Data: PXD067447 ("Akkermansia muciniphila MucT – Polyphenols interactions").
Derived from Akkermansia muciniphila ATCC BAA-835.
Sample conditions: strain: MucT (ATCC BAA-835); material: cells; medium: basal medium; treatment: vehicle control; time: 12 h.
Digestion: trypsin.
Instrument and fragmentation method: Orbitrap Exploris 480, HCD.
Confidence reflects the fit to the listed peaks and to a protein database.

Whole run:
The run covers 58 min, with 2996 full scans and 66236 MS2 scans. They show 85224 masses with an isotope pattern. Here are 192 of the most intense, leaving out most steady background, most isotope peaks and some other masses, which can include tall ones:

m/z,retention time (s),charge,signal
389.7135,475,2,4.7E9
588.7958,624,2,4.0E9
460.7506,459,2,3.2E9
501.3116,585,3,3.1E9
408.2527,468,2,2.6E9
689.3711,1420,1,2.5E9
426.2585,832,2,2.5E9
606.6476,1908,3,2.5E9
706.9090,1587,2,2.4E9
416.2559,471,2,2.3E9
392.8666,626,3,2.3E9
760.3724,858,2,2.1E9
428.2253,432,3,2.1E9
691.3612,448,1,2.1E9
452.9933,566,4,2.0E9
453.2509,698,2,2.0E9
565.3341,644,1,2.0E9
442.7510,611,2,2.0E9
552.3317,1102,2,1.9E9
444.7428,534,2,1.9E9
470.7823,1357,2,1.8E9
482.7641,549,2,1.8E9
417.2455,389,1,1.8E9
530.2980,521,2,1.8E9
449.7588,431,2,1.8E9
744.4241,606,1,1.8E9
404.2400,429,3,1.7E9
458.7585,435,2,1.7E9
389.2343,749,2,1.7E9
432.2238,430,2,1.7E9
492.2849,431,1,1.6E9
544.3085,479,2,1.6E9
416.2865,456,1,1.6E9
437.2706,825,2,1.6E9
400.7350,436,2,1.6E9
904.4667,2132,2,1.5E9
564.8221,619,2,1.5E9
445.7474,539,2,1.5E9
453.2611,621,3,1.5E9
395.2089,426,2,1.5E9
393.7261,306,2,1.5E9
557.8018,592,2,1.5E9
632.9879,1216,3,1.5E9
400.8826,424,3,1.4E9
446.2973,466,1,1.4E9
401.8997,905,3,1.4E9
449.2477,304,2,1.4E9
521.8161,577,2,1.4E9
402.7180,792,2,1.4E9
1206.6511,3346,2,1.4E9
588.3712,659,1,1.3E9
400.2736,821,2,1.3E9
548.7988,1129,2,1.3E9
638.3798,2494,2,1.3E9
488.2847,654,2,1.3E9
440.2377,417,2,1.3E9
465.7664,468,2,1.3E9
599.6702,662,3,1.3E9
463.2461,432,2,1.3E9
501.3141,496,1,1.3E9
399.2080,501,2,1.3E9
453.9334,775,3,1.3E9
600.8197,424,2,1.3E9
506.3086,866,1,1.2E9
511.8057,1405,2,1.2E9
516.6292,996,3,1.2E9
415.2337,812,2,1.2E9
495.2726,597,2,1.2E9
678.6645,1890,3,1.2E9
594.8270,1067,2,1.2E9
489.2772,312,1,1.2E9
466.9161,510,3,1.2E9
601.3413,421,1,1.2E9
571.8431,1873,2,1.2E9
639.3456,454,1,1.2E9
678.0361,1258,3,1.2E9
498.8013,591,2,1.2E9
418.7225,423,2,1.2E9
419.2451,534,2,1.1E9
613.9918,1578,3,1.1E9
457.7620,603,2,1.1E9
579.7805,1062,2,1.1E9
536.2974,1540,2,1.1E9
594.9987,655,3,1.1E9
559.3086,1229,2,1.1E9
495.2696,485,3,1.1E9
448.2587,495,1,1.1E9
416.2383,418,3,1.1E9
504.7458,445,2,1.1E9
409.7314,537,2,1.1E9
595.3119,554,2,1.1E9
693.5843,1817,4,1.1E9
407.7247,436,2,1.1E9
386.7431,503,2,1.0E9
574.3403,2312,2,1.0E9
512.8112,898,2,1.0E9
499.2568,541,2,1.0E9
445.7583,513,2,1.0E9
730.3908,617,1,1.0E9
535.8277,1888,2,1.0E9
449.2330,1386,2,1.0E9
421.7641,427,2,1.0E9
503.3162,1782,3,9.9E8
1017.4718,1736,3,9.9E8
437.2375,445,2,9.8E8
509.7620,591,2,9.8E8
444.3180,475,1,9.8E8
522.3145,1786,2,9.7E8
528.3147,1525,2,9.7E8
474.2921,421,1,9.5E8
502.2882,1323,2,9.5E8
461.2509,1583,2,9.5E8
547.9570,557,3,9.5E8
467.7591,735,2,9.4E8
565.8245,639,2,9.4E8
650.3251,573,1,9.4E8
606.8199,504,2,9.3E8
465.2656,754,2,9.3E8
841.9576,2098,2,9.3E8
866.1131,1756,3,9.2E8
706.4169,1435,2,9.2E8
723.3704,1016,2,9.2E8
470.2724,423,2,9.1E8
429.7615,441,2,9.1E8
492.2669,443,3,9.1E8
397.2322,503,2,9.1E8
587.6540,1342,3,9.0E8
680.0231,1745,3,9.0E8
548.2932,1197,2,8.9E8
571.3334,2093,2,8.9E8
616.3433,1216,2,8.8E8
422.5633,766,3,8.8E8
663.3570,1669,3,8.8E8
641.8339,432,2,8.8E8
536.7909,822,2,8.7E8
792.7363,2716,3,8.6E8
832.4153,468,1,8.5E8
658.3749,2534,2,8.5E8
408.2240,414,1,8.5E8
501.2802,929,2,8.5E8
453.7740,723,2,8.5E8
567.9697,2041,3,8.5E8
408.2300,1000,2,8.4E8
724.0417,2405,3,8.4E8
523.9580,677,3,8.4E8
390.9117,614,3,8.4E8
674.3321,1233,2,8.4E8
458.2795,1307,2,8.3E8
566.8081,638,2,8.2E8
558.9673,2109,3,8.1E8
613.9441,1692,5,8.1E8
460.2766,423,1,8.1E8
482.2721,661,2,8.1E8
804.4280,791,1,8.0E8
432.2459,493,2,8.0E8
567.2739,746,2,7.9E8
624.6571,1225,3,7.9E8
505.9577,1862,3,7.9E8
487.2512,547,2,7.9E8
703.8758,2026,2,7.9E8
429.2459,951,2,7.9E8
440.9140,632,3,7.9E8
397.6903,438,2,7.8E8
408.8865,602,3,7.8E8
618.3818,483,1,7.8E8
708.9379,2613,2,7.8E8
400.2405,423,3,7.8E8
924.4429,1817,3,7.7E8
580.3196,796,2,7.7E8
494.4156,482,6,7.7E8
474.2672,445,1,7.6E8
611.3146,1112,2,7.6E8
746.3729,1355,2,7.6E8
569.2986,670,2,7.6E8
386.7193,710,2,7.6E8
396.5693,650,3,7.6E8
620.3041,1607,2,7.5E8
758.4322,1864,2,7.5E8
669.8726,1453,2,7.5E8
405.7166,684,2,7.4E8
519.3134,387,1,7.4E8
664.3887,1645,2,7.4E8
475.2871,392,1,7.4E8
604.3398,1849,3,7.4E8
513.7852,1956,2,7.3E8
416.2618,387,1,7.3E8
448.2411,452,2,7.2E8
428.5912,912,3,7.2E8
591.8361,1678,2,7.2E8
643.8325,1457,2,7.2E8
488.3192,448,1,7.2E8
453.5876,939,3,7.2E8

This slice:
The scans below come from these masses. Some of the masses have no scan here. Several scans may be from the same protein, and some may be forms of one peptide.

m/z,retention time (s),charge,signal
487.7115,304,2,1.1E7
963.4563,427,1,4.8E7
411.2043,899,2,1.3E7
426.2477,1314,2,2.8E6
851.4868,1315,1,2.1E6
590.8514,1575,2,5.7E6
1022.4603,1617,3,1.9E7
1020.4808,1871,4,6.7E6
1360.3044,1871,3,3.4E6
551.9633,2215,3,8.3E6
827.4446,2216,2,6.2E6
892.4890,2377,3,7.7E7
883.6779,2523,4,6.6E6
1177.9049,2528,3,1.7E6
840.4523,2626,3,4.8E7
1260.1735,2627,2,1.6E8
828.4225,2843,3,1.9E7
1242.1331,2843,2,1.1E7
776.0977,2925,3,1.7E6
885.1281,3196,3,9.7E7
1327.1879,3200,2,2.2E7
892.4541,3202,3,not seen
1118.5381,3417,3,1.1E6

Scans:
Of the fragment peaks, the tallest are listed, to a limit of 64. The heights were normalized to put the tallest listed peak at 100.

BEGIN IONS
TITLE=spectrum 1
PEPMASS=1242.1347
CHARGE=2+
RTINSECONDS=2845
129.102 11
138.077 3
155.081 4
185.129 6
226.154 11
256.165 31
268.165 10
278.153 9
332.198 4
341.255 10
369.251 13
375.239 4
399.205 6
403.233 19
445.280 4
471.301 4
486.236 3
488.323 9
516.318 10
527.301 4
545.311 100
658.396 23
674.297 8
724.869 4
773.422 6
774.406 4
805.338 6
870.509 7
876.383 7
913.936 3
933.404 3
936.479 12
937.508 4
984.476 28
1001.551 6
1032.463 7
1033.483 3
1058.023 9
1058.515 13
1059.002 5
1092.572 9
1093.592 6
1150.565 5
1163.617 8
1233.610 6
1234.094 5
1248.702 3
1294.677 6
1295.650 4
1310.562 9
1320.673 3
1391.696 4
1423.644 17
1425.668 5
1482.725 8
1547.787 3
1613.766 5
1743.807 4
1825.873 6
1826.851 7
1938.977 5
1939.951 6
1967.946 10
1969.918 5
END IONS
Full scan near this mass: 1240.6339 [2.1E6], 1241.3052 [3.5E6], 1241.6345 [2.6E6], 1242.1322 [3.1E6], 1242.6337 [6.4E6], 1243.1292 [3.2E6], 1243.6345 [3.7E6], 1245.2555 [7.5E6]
Best candidate: IAALFPKEMGMMAGVYDIPGIMK (high)
Source protein: Uncharacterized protein (Amuc_0513, B2UNY1)
Peak annotations: y5 (545.311) | b3 (256.165) | y18^2 (984.476) | y6 (658.396) | AALF internal (403.233) | b4 (369.251) | y8 (936.479) | PK internal (226.154) | y1-H2O (129.102) | b5 (516.318) | y18 (1967.946) | a4 (341.255) | IPG internal (268.165) | y2 (278.153) | y10 (1092.572) | y19^2 (1058.023) | a5 (488.323) | y14 (1482.725) | y11 (1163.617) | PKEMGM internal (674.297) | b8 (870.509) | b17 (1825.873) | b2 (185.129) | b9 (1001.551) | y7 (773.422) | y12 (1294.677) | prec-NH3^2 (1233.610) | PGIM internal (399.205) | b18 (1938.977) | y15 (1613.766) | b14^2 (724.869) | PG internal (155.081) | b13 (1391.696) | ALF internal (332.198) | b15^2 (774.406) | b12 (1320.673) | b15 (1547.787) | PKEM internal (486.236)

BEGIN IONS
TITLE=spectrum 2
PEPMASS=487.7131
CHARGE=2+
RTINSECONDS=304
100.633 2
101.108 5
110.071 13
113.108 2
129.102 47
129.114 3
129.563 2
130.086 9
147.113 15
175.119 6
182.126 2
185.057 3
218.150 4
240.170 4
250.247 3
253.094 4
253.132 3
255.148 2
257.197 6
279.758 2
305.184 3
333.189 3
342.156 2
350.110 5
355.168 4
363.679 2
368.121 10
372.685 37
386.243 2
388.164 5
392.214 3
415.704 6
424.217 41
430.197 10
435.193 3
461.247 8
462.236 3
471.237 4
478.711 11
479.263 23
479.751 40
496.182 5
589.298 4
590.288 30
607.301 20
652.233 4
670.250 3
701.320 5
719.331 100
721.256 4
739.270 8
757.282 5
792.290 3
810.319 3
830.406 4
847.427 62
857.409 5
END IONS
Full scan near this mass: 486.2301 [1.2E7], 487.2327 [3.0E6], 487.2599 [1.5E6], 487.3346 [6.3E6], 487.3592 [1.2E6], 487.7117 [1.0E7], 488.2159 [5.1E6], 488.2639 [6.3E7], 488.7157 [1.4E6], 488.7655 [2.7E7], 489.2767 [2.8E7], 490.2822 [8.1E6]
Best candidate: DDHQSSSAK (high)
Source protein: Uncharacterized protein (Amuc_0513, B2UNY1)
Peak annotations: y1-H2O (129.102) | y7^2 (372.685) | y6-NH3 (590.288) | y6 (607.301) | y1 (147.113) | H immonium (110.071) | prec-H2O^2 (478.711) | y8^2 (430.197) | b3 (368.121) | y1-NH3 (130.086) | b7-H2O (739.270) | b3-H2O (350.110) | K immonium (101.108) | b4 (496.182) | b7 (757.282) | y2 (218.150) | b6-H2O (652.233) | y6-H2O (589.298) | y4 (392.214) | b6 (670.250) | y3 (305.184) | y7-H2O^2 (363.679)

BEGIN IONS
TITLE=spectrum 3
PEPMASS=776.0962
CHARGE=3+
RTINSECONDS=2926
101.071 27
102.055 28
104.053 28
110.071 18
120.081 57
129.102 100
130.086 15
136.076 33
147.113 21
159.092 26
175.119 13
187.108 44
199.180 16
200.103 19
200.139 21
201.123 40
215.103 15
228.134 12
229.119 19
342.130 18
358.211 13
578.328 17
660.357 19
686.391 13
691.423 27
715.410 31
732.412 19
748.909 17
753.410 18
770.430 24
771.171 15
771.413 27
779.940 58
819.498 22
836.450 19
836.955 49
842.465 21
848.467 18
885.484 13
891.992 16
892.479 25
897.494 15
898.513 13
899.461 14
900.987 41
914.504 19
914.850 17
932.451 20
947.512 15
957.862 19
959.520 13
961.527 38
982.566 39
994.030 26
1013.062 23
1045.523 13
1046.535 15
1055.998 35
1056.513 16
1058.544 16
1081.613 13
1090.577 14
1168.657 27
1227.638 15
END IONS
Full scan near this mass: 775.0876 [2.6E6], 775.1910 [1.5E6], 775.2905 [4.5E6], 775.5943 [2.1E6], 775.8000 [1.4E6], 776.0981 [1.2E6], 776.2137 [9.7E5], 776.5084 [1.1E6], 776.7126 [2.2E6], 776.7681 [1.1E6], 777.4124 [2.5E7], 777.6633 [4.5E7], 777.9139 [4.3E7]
Best candidate: MGLNQMKEILSVYKLFQGVK (fairly high)
Source protein: Uncharacterized protein (Amuc_0513, B2UNY1)
Peak annotations: y1-H2O (129.102) | F immonium (120.081) | y8 (982.566) | Y immonium (136.076) | M immonium (104.053) | E immonium (102.055) | Q immonium (101.071) | y10 (1168.657) | y6 (691.423) | prec-NH3^3 (770.430) | y17^2 (1013.062) | y7 (819.498) | y1 (147.113) | b8 (932.451) | y19^3 (732.412) | y5 (578.328) | y1-NH3 (130.086) | b9+i (1046.535) | b11-H2O (1227.638) | y16-NH3^2 (947.512) | b19^2 (1090.577) | b9 (1045.523)

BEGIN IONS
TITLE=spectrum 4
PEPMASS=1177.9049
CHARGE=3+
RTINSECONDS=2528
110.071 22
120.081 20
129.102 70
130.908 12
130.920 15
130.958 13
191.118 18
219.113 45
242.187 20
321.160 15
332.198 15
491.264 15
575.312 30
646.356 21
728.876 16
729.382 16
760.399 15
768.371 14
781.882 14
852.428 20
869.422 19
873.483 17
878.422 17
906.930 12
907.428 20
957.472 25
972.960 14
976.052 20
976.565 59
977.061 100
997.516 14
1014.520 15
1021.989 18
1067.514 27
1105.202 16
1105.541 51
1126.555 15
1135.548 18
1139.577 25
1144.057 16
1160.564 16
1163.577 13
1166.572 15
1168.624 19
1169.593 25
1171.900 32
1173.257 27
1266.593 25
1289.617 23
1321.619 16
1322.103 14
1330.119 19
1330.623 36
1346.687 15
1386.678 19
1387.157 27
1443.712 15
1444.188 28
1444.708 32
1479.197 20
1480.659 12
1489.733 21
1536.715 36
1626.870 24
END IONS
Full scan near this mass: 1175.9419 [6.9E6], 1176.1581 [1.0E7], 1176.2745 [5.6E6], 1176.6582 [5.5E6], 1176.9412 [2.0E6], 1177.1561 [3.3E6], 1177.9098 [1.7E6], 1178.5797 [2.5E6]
Best candidate: AFLKDANLQEDMELHGMVSLYEKTYNGLACK (high)
Source protein: Uncharacterized protein (Amuc_0513, B2UNY1)
Peak annotations: y1-H2O (129.102) | y29^3+i (1105.541) | b2 (219.113) | y23^2+i (1330.623) | y27^2 (1536.715) | prec-H2O^3 (1171.900) | b5 (575.312) | y28^3 (1067.514) | y17^2 (957.472) | y11 (1289.617) | H immonium (110.071) | y13 (1489.733) | b6 (646.356) | b16^2+i (907.428) | y26^2 (1479.197) | F immonium (120.081) | y8 (869.422) | y23^2 (1330.119) | a2 (191.118) | y20-NH3^2 (1135.548) | b18^2 (1021.989) | b8 (873.483) | b15^2 (878.422) | y23-NH3^2 (1321.619) | y29^3 (1105.202) | y20^2 (1144.057) | y10 (1126.555) | y3 (321.160) | y5 (491.264) | b7 (760.399) | b3 (332.198) | y9 (997.516) | y7 (768.371) | b16^2 (906.930)

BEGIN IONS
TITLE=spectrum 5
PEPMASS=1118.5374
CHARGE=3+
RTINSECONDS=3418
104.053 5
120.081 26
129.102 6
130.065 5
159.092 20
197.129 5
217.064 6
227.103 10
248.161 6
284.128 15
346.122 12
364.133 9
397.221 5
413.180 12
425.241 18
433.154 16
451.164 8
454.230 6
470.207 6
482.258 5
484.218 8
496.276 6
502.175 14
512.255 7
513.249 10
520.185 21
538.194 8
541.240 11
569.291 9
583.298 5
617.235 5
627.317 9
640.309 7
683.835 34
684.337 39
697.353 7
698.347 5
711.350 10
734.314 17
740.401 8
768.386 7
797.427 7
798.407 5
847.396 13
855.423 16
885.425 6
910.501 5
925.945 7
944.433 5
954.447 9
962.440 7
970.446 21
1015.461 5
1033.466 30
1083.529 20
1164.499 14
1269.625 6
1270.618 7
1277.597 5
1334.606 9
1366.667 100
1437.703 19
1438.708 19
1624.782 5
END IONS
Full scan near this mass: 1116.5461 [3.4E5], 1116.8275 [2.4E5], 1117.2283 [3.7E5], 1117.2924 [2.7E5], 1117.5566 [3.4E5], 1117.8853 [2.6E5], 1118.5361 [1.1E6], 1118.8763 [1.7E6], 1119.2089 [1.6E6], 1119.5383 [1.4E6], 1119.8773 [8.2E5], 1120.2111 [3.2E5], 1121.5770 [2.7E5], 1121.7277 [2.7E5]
Best candidate: [+26.0157]-CSFSSPVIDAMIGLGPEWAPWLDSAQSSFTK (fairly high)
Source protein: Uncharacterized protein (Amuc_0513, B2UNY1)
Peak annotations: y12 (1366.667) | y12^2+i (684.337) | y12^2 (683.835) | b10 (1033.466) | F immonium (120.081) | y9 (970.446) | b5-H2O (520.185) | W immonium (159.092) | y10 (1083.529) | y13+i (1438.708) | y13 (1437.703) | PVID internal (425.241) | b7 (734.314) | y8 (855.423) | b4-H2O (433.154) | b11 (1164.499) | b8 (847.396) | PEW internal (413.180) | b3-H2O (346.122) | PE internal (227.103) | y5 (569.291) | PVIDAM internal (627.317) | b3 (364.133) | b13 (1334.606) | PEWA internal (484.218) | b5 (538.194) | b4 (451.164) | y7 (768.386) | y11+i (1270.618) | y6 (697.353) | b9 (962.440) | y11 (1269.625) | b2 (217.064) | y2 (248.161) | PVIDA internal (496.276) | GPEW internal (470.207) | y1-H2O (129.102) | M immonium (104.053) | y4 (482.258) | PWL internal (397.221) | b9-H2O (944.433) | b6-H2O (617.235) | b12 (1277.597) | b10-H2O (1015.461) | PV internal (197.129)

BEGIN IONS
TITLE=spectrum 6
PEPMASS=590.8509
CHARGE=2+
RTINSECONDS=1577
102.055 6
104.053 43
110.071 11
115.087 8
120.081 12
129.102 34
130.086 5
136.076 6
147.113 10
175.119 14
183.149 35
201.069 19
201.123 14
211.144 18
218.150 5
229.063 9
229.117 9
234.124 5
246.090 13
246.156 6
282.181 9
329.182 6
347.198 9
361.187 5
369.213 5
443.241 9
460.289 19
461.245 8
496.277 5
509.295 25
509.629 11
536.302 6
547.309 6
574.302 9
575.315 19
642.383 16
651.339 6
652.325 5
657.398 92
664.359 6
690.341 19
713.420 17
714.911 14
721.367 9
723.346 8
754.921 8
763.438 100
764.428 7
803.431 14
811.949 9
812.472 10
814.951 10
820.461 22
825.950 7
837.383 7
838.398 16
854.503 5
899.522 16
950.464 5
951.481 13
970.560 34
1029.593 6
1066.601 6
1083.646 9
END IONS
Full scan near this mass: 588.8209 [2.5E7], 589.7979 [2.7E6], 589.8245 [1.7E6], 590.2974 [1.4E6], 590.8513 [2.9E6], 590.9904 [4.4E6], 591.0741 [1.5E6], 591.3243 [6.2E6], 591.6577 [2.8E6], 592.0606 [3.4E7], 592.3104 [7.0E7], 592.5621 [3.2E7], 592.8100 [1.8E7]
Best candidate: PLASVAPDLVAK (high)
Source protein: Uncharacterized protein (Amuc_0513, B2UNY1)
Peak annotations: a2 (183.149) | y1-H2O (129.102) | y10 (970.560) | b2 (211.144) | y7 (713.420) | y6 (642.383) | y9 (899.522) | y2-NH3 (201.123) | y1 (147.113) | b3 (282.181) | y11 (1083.646) | ASVA internal (329.182) | PDLVA internal (496.277) | y1-NH3 (130.086) | b4 (369.213) | y2 (218.150)

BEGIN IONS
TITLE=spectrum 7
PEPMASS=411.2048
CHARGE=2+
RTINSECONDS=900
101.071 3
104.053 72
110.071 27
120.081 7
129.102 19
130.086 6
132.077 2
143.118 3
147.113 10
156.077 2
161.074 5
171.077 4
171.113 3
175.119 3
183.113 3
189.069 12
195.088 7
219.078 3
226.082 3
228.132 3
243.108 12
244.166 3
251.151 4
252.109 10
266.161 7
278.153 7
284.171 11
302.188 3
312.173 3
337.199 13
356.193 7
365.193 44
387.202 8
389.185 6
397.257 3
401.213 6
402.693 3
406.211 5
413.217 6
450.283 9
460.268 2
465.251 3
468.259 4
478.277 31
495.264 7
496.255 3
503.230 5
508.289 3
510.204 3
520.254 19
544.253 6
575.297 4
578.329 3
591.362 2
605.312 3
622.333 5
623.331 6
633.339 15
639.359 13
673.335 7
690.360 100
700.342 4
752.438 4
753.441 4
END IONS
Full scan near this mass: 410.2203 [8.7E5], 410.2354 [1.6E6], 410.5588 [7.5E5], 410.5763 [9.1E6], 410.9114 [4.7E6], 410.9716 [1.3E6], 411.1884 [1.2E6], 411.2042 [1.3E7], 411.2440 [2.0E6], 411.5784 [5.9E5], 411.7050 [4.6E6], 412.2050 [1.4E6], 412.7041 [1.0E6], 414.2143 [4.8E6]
Best candidate: MGLNQMK (high)
Source protein: Uncharacterized protein (Amuc_0513, B2UNY1)
Peak annotations: y6 (690.360) | M immonium (104.053) | y4 (520.254) | y1-H2O (129.102) | y5 (633.339) | NQ internal (243.108) | b2 (189.069) | y1 (147.113) | LNQ internal (356.193) | y2 (278.153) | y6-NH3 (673.335) | y1-NH3 (130.086) | GLNQ internal (413.217) | b5 (544.253) | y3-NH3 (389.185) | y4-NH3 (503.230) | a2 (161.074) | y3 (406.211) | LN internal (228.132) | GL-CO internal (143.118) | Q immonium (101.071) | GL internal (171.113) | prec-NH3^2 (402.693)
Apparently also in the isolation window: HGGIIINQLHK, 3+, precursor 410.58. Ions: b2 (195.088) | b3 (252.109) | y2 (284.171) | b4 (365.193) | y3 (397.257) | b5 (478.277) | b6 (591.362) | y5 (639.359) | y6 (752.438)

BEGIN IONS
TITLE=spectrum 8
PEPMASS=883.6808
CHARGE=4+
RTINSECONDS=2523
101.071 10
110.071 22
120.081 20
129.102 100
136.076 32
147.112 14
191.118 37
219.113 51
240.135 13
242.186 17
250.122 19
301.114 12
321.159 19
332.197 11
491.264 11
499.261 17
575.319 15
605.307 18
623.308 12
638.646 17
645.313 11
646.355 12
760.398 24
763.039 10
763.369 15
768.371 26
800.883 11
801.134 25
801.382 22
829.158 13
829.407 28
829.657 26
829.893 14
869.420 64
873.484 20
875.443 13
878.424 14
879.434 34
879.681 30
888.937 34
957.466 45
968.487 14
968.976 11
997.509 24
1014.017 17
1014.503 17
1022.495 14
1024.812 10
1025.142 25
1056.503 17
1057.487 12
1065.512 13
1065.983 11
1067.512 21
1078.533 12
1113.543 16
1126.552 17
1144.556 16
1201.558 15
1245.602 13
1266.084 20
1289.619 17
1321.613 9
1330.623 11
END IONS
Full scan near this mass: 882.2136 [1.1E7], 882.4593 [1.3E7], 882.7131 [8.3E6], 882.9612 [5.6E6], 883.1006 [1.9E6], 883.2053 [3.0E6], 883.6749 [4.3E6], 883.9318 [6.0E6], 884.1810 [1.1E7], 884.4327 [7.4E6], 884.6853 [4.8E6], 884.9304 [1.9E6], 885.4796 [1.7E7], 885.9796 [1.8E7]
The same neutral mass as scan 4, in a different charge state and at about the same time. Shared peaks include scan 4's y5, y7, y8, y9, y10, y11, y17^2 and y28^3.
Best candidate: AFLKDANLQEDMELHGMVSLYEKTYNGLACK (high)
Source protein: Uncharacterized protein (Amuc_0513, B2UNY1)
Peak annotations: y1-H2O (129.102) | y8 (869.420) | b2 (219.113) | y17^2 (957.466) | a2 (191.118) | y16^2 (888.937) | Y immonium (136.076) | y29^4+i (829.407) | y29^4+2i (829.657) | y7 (768.371) | y27^3+i (1025.142) | b7 (760.398) | y9 (997.509) | y21^3 (801.382) | H immonium (110.071) | y28^3 (1067.512) | F immonium (120.081) | y22^2 (1266.084) | b8 (873.484) | y2 (250.122) | y3 (321.159) | y6 (605.307) | LK internal (242.186) | y11 (1289.619) | y17^3 (638.646) | y18^2 (1014.017) | y9^2 (499.261) | y10 (1126.552) | b19-H2O^2 (1056.503) | b5 (575.319) | y21^2 (1201.558) | y20^3+i (763.369) | b15^2 (878.424) | y1 (147.112) | b19^2 (1065.512) | b11 (1245.602) | y29^4 (829.158) | b11^2 (623.308) | y19^2 (1078.533) | b6 (646.355) | DAN internal (301.114) | y5 (491.264) | b14-H2O^2 (800.883) | y11^2 (645.313) | b3 (332.197) | y27^3 (1024.812) | Q immonium (101.071) | y20^3 (763.039) | y23-NH3^2 (1321.613)

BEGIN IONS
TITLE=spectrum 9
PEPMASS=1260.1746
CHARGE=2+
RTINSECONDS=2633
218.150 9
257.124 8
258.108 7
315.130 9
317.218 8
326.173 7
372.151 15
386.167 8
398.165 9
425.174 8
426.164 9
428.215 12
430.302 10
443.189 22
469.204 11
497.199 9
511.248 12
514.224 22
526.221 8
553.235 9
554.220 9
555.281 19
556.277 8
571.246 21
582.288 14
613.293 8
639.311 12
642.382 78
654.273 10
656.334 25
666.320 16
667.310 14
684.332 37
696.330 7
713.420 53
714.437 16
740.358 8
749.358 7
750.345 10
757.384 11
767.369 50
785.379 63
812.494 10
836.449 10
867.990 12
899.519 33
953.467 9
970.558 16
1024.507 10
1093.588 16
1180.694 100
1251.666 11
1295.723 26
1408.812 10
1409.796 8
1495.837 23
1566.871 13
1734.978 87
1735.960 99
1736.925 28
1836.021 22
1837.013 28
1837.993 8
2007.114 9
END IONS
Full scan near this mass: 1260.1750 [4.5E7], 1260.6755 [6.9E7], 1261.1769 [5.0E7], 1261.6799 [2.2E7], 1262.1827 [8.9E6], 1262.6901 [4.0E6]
Relative to scan 6, this peptide measures about 1338.65 Da heavier. Recurring here: that scan's y2, y6, y7, y9 and y10.
Best candidate: AGQDAAGLTPAASLDPLASVAPDLVAK (high)
Source protein: Uncharacterized protein (Amuc_0513, B2UNY1)
Peak annotations: y12 (1180.694) | y18 (1734.978) | y6 (642.382) | b9 (785.379) | y7 (713.420) | b9-H2O (767.369) | b8 (684.332) | y9 (899.519) | y19+i (1837.013) | y13 (1295.723) | a8 (656.334) | y15 (1495.837) | b5 (443.189) | b6 (514.224) | y19 (1836.021) | b7 (571.246) | PAASLD internal (555.281) | y10 (970.558) | b8-H2O (666.320) | b4 (372.151) | b8-NH3 (667.310) | y16 (1566.871) | y18^2 (867.990) | prec-NH3^2 (1251.666) | a9 (757.384) | y8 (812.494) | y4 (430.302) | y14 (1408.812) | b12 (1024.507) | QDA internal (315.130) | b7-H2O (553.235) | y2 (218.150) | b6-NH3 (497.199) | b5-NH3 (426.164) | b7-NH3 (554.220) | b11 (953.467) | b5-H2O (425.174) | y3 (317.218) | QDAA internal (386.167) | b3 (257.124) | DAA internal (258.108) | LDP internal (326.173)

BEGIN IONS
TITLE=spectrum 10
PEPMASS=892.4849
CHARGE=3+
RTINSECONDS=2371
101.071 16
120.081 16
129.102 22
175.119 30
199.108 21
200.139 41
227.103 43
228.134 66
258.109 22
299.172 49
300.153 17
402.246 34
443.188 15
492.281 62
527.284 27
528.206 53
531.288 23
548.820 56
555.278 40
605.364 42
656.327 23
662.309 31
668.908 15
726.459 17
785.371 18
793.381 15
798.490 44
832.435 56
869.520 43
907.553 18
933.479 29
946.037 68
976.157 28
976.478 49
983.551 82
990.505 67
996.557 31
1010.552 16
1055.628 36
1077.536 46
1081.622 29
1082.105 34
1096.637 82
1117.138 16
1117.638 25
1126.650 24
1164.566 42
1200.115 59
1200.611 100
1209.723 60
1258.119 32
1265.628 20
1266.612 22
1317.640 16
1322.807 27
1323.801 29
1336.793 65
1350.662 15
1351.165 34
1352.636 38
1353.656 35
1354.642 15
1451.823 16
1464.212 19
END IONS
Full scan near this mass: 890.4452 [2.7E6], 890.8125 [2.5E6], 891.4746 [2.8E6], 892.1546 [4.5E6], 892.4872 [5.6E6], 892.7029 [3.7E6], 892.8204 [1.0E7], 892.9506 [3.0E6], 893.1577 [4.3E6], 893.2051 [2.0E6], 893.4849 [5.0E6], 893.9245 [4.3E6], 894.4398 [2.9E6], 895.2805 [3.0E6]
Relative to scan 9, the neutral mass is about 156.10 Da heavier. Recurring here: scan 9's b5 and b9. Shifted by that mass: scan 9's y6 to 798.490 (y7 here), y7 to 869.520 (y8 here), y9 to 1055.628 (y10 here), y10 to 1126.650 (y11 here), y12 to 1336.793 (y13 here).
Best candidate: AGQDAAGLTPAASLDPLASVAPDLVAKR (fairly high)
Source protein: Uncharacterized protein (Amuc_0513, B2UNY1)
Peak annotations: y19^2 (946.037) | y13 (1336.793) | y7 (798.490) | y8 (869.520) | PAASLD internal (555.278) | y10 (1055.628) | y20^2 (996.557) | y1 (175.119) | y22^2 (1081.622) | y23^2+i (1117.638) | y11 (1126.650) | DAA internal (258.109) | b9 (785.371) | y23^2 (1117.138) | a2 (101.071) | y14 (1451.823) | y13^2 (668.908) | b5 (443.188)
Apparently also in the isolation window: RILLTEQEILLSTSSGTGLMEGAVR, 3+, precursor 892.16. Ions: y4 (402.246) | y5 (531.288) | y8 (832.435) | y9 (933.479) | b8 (983.551) | y10 (990.505) | y11 (1077.536) | b9 (1096.637) | y12 (1164.566) | b10 (1209.723) | b11 (1322.807)

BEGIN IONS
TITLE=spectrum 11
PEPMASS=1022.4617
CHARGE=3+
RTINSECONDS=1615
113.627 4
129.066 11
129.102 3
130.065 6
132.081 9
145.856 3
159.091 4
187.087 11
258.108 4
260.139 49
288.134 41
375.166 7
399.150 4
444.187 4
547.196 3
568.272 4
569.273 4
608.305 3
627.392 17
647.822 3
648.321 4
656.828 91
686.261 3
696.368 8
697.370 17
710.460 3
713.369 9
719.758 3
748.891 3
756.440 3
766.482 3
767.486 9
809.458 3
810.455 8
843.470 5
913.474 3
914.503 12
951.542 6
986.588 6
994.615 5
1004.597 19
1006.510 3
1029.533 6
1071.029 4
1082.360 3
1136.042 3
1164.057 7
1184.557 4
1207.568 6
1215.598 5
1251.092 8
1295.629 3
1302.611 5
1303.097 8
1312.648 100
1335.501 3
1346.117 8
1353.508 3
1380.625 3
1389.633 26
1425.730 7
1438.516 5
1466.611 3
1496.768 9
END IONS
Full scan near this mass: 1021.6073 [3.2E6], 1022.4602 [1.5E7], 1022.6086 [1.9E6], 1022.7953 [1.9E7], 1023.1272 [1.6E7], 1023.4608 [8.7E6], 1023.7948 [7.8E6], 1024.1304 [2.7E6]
Best candidate: TWSSCSSGEEADESIAIPGEDASEPVQRK (high)
Source protein: Uncharacterized protein (Amuc_0513, B2UNY1)
Peak annotations: y12 (1312.648) | y12^2 (656.828) | a2 (260.139) | b2 (288.134) | y27^2 (1389.633) | y5 (627.392) | y8 (914.503) | y13^2 (713.369) | y14 (1496.768) | y24^2 (1251.092) | y26^2 (1346.117) | y13 (1425.730) | y22^2 (1164.057) | b3 (375.166) | y23^2 (1207.568) | y9 (1029.533) | y7 (843.470) | y11 (1215.598) | b14-H2O (1438.516) | y25^2 (1302.611) | y20^2 (1071.029) | W immonium (159.091) | PGED internal (399.150) | b4-H2O (444.187) | y12-NH3^2 (648.321) | y12-H2O^2 (647.822) | b5-H2O (547.196) | y19^2 (1006.510) | y12-NH3 (1295.629) | y14^2 (748.891) | y27-H2O^2 (1380.625) | y1-H2O (129.102) | y11^2 (608.305) | y6 (756.440) | y17^2 (913.474)

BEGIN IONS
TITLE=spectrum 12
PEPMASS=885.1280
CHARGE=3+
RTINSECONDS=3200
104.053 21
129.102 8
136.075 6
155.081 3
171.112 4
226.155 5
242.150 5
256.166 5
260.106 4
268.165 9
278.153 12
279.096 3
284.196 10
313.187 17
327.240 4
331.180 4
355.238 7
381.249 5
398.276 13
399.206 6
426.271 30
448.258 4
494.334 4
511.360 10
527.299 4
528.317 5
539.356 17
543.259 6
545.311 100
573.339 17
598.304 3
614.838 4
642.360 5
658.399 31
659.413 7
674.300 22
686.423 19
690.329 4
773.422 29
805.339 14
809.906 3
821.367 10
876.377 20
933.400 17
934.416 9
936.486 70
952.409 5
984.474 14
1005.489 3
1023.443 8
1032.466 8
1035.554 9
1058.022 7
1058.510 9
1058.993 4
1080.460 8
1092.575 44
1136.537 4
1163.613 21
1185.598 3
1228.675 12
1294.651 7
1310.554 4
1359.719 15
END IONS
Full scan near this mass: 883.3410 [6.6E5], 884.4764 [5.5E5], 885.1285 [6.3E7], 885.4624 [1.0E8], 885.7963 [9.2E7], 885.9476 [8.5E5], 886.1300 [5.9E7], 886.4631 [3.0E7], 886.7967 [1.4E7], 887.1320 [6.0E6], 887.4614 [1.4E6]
Compared with scan 1, the neutral mass is about 170.11 Da heavier. Shared peaks include that scan's y5, y6, y7, y8, y10, y11, y12 and y18^2. Shifted by that mass, divided by the ion's charge: scan 1's b2 to 355.238 (b4 here), b3 to 426.271 (b5 here), b4 to 539.356 (b6 here), b5 to 686.423 (b7 here), b14^2 to 809.906 (b16^2 here).
Best candidate: LGIAALFPKEMGMMAGVYDIPGIMK (high)
Source protein: Uncharacterized protein (Amuc_0513, B2UNY1)
Peak annotations: y5 (545.311) | y8 (936.486) | y10 (1092.575) | y6 (658.399) | b5 (426.271) | y7 (773.422) | PKEMGM internal (674.300) | M immonium (104.053) | y11 (1163.613) | b7 (686.423) | b6 (539.356) | GIAA internal (313.187) | b13 (1359.719) | y18^2 (984.474) | a5 (398.276) | b12 (1228.675) | y2 (278.153) | a6 (511.360) | b3 (284.196) | IPG internal (268.165) | y9 (1035.554) | y1-H2O (129.102) | b4 (355.238) | y12 (1294.651) | PKEMG internal (543.259) | Y immonium (136.075) | PGIM internal (399.206) | GIA internal (242.150) | PK internal (226.155) | IPGI internal (381.249) | IAA internal (256.166) | y4 (448.258) | a4 (327.240) | MAG internal (260.106) | b2 (171.112) | b12^2 (614.838) | PG internal (155.081) | y22^2 (1185.598) | b16^2 (809.906) | YD internal (279.096)

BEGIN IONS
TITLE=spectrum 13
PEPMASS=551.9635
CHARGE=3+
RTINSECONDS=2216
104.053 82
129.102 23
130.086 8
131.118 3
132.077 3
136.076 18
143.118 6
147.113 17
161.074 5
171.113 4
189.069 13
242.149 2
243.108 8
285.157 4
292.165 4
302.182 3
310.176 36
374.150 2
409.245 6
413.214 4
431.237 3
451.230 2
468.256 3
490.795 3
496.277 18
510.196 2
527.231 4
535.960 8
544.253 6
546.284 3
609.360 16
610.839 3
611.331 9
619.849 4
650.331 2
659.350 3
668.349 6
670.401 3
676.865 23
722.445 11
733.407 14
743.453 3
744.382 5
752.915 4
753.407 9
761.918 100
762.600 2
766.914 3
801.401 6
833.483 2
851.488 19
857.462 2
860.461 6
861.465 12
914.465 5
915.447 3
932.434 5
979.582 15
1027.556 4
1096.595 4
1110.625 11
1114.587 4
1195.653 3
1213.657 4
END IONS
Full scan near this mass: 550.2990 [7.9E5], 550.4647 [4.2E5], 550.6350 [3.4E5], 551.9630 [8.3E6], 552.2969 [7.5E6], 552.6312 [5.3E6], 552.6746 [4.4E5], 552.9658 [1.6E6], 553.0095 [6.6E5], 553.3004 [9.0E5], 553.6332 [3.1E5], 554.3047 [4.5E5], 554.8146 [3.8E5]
Against scan 3, this peptide measures about 672.40 Da lighter. The peaks in common include scan 3's b8 and y1. Shifted by that mass, divided by the ion's charge: scan 3's y8 to 310.176 (y2 here), y17^2 to 676.865 (y11^2 here).
Best candidate: MGLNQMKEILSVYK (high)
Source protein: Uncharacterized protein (Amuc_0513, B2UNY1)
Peak annotations: y13^2 (761.918) | M immonium (104.053) | y2 (310.176) | y1-H2O (129.102) | y11^2 (676.865) | y7 (851.488) | Y immonium (136.076) | y4 (496.277) | y1 (147.113) | y5 (609.360) | y8 (979.582) | y12^2 (733.407) | b2 (189.069) | y6 (722.445) | y9 (1110.625) | y13-NH3^2 (753.407) | y10-NH3^2 (611.331) | NQ internal (243.108) | y1-NH3 (130.086) | GL-CO internal (143.118) | b5 (544.253) | y11-NH3^2 (668.349) | y3 (409.245) | a2 (161.074) | b8 (932.434) | y10^2 (619.849) | y2-H2O (292.165) | y13-H2O^2 (752.915) | GLNQ internal (413.214) | GL internal (171.113) | GLN internal (285.157) | b5-NH3 (527.231) | prec-NH3^3 (546.284) | y10-H2O^2 (610.839) | y7-H2O (833.483) | NQM internal (374.150)

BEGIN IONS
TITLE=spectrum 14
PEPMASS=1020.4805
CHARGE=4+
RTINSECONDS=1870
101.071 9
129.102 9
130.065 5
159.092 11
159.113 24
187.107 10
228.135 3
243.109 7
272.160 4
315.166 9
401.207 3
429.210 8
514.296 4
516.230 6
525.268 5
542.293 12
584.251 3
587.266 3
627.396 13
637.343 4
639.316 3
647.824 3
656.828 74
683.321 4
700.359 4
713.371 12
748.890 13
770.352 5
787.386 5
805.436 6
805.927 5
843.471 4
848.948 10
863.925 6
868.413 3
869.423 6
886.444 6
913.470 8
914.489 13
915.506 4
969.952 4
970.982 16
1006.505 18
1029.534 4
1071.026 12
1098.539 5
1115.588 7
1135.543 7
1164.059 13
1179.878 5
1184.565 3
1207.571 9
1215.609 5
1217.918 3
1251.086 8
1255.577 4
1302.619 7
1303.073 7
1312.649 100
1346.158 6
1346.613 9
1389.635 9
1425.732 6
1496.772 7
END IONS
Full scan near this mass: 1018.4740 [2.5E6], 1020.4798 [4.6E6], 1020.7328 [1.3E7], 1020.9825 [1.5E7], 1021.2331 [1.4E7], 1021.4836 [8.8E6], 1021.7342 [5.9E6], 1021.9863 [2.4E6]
Against scan 11, the neutral mass is about 1013.53 Da heavier. The peaks in common include that scan's y14^2, y17^2, y19^2, y20^2, y22^2, y23^2, y24^2 and y27^2.
Best candidate: SVQNLNMVKTWSSCSSGEEADESIAIPGEDASEPVQRK (high)
Source protein: Uncharacterized protein (Amuc_0513, B2UNY1)
Peak annotations: y12 (1312.649) | y12^2 (656.828) | a2 (159.113) | y19^2 (1006.505) | y18^2 (970.982) | y22^2 (1164.059) | y5 (627.396) | y14^2 (748.890) | y20^2 (1071.026) | b5 (542.293) | y13^2 (713.371) | W immonium (159.092) | b2 (187.107) | y16^2 (848.948) | b3 (315.166) | y23^2 (1207.571) | y27^2 (1389.635) | y1-H2O (129.102) | Q immonium (101.071) | y17^2 (913.470) | y24^2 (1251.086) | b4 (429.210) | y14 (1496.772) | y21^2 (1135.543) | QN internal (243.109) | b10 (1115.588) | b8-NH3 (869.423) | y13 (1425.732) | y15^2 (805.436) | b8 (886.444) | y33^3 (1179.878) | y11 (1215.609) | b7 (787.386) | b5-NH3 (525.268) | b7-NH3 (770.352) | SIA internal (272.160) | a5 (514.296) | y35^3 (1255.577) | y9 (1029.534) | y7 (843.471) | ESIA internal (401.207) | VQ internal (228.135) | b6-NH3 (639.316) | y12-H2O^2 (647.824)

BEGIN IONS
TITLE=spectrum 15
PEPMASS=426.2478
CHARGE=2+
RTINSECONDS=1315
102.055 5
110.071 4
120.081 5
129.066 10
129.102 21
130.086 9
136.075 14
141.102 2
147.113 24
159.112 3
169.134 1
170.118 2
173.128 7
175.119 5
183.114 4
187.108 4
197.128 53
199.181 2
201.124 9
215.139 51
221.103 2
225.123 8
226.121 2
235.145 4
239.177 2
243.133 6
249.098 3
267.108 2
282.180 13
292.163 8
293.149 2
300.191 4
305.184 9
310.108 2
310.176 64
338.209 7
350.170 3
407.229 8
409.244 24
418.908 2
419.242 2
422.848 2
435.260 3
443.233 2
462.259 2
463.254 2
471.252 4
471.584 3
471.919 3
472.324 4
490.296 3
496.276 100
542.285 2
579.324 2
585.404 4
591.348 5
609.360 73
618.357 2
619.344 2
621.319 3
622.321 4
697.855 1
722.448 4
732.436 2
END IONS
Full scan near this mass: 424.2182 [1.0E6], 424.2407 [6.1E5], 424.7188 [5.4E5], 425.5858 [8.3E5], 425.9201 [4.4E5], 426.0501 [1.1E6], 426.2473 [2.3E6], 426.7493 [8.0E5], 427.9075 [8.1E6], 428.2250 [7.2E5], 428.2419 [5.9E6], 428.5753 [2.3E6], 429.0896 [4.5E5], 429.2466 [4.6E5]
Relative to scan 13, this peptide measures about 802.39 Da lighter. Recurring here: that scan's y1, y2, y3, y4, y5 and y6.
Best candidate: EILSVYK (high)
Source protein: Uncharacterized protein (Amuc_0513, B2UNY1)
Peak annotations: y4 (496.276) | y5 (609.360) | y2 (310.176) | a2 (215.139) | y3 (409.244) | y1 (147.113) | y1-H2O (129.102) | Y immonium (136.075) | LSV-H2O internal (282.180) | y1-NH3 (130.086) | LS internal (201.124) | y5^2 (305.184) | b2-H2O (225.123) | y2-H2O (292.163) | b3-H2O (338.209) | LS-CO internal (173.128) | b2 (243.133) | y5-H2O (591.348) | a1 (102.055) | LS-H2O internal (183.114) | LSV internal (300.191) | SV internal (187.108) | y6 (722.448) | SV-CO internal (159.112) | SVY internal (350.170) | LSVY internal (463.254) | y2-NH3 (293.149)

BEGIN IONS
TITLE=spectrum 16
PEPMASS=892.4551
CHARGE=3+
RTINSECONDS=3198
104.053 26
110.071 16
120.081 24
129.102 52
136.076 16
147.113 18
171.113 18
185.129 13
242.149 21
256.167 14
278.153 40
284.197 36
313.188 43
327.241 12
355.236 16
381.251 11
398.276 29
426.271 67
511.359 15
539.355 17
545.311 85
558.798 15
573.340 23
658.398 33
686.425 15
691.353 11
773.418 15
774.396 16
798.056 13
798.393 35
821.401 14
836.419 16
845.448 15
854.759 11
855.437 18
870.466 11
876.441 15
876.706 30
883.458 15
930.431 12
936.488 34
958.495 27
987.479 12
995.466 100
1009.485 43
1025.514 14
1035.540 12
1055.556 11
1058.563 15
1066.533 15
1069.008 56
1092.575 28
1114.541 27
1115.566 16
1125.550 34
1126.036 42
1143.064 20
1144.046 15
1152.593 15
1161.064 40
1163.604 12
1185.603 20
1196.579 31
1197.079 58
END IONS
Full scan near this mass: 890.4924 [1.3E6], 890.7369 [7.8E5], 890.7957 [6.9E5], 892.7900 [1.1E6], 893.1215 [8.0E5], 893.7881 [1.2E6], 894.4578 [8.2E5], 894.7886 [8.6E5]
Relative to scan 12, the neutral mass is about 21.98 Da heavier. Shared peaks include that scan's y2, y5, y6, y7, y8, y9, y10 and y11. Moved by the same mass, divided by the ion's charge: that scan's y18^2 to 995.466, y22^2 to 1196.579.
Best candidate: LGIAALFPKEMGMMAGVYDIPGIMK + a sodium ion in place of a proton (+21.982 Da) (site open) (fairly high)
Source protein: Uncharacterized protein (Amuc_0513, B2UNY1)
Peak annotations: y18^2 (995.466) | y5 (545.311) | b5 (426.271) | y22^2+i (1197.079) | y19^2 (1069.008) | y1-H2O (129.102) | GIAA internal (313.188) | b19^2 (1009.485) | y2 (278.153) | y21^2 (1161.064) | b3 (284.197) | y22^3+i (798.393) | y8 (936.488) | y20^2 (1125.550) | y6 (658.398) | y22^2 (1196.579) | a5 (398.276) | y10 (1092.575) | b21^2 (1114.541) | M immonium (104.053) | F immonium (120.081) | GIA internal (242.149) | b22^2 (1143.064) | y1 (147.113) | b2 (171.113) | b6 (539.355) | b4 (355.236) | Y immonium (136.076) | y7 (773.418) | b7 (686.425) | a6 (511.359) | IAA internal (256.167) | IA internal (185.129) | y22^3 (798.056) | y11 (1163.604) | a4 (327.241) | y9 (1035.540) | IPGI internal (381.251) | b13^2 (691.353) | y24^3 (854.759)

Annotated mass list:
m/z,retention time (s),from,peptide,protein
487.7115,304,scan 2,DDHQSSSAK,Uncharacterized protein (B2UNY1)
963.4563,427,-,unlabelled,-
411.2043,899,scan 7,MGLNQMK,Uncharacterized protein (B2UNY1)
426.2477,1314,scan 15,EILSVYK,Uncharacterized protein (B2UNY1)
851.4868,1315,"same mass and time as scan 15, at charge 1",EILSVYK,Uncharacterized protein (B2UNY1)
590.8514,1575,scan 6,PLASVAPDLVAK,Uncharacterized protein (B2UNY1)
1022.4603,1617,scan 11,TWSSCSSGEEADESIAIPGEDASEPVQRK,Uncharacterized protein (B2UNY1)
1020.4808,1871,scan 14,SVQNLNMVKTWSSCSSGEEADESIAIPGEDASEPVQRK,Uncharacterized protein (B2UNY1)
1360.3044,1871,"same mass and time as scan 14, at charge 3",SVQNLNMVKTWSSCSSGEEADESIAIPGEDASEPVQRK,Uncharacterized protein (B2UNY1)
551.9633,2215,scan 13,MGLNQMKEILSVYK,Uncharacterized protein (B2UNY1)
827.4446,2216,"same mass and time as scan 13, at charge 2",MGLNQMKEILSVYK,Uncharacterized protein (B2UNY1)
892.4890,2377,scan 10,AGQDAAGLTPAASLDPLASVAPDLVAKR,Uncharacterized protein (B2UNY1)
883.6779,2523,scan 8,AFLKDANLQEDMELHGMVSLYEKTYNGLACK,Uncharacterized protein (B2UNY1)
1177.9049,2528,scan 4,AFLKDANLQEDMELHGMVSLYEKTYNGLACK,Uncharacterized protein (B2UNY1)
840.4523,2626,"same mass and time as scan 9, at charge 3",AGQDAAGLTPAASLDPLASVAPDLVAK,Uncharacterized protein (B2UNY1)
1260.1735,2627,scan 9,AGQDAAGLTPAASLDPLASVAPDLVAK,Uncharacterized protein (B2UNY1)
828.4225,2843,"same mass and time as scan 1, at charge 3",IAALFPKEMGMMAGVYDIPGIMK,Uncharacterized protein (B2UNY1)
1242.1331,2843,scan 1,IAALFPKEMGMMAGVYDIPGIMK,Uncharacterized protein (B2UNY1)
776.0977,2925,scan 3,MGLNQMKEILSVYKLFQGVK,Uncharacterized protein (B2UNY1)
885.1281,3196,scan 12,LGIAALFPKEMGMMAGVYDIPGIMK,Uncharacterized protein (B2UNY1)
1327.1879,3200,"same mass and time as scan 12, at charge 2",LGIAALFPKEMGMMAGVYDIPGIMK,Uncharacterized protein (B2UNY1)
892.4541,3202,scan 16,"LGIAALFPKEMGMMAGVYDIPGIMK plus a sodium ion in place of a proton (+21.982 Da), site not determined",Uncharacterized protein (B2UNY1)
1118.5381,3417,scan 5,[+26.0157]-CSFSSPVIDAMIGLGPEWAPWLDSAQSSFTK,Uncharacterized protein (B2UNY1)

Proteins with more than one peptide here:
- Scans 1, 2, 3, 4, 5, 6, 7, 8, 9, 10, 11, 12, 13, 14, 15 and 16: 14 peptides of Uncharacterized protein (Amuc_0513, B2UNY1). These scans cover residues 23-59, 63-176 and 233-263 of its 733 residues.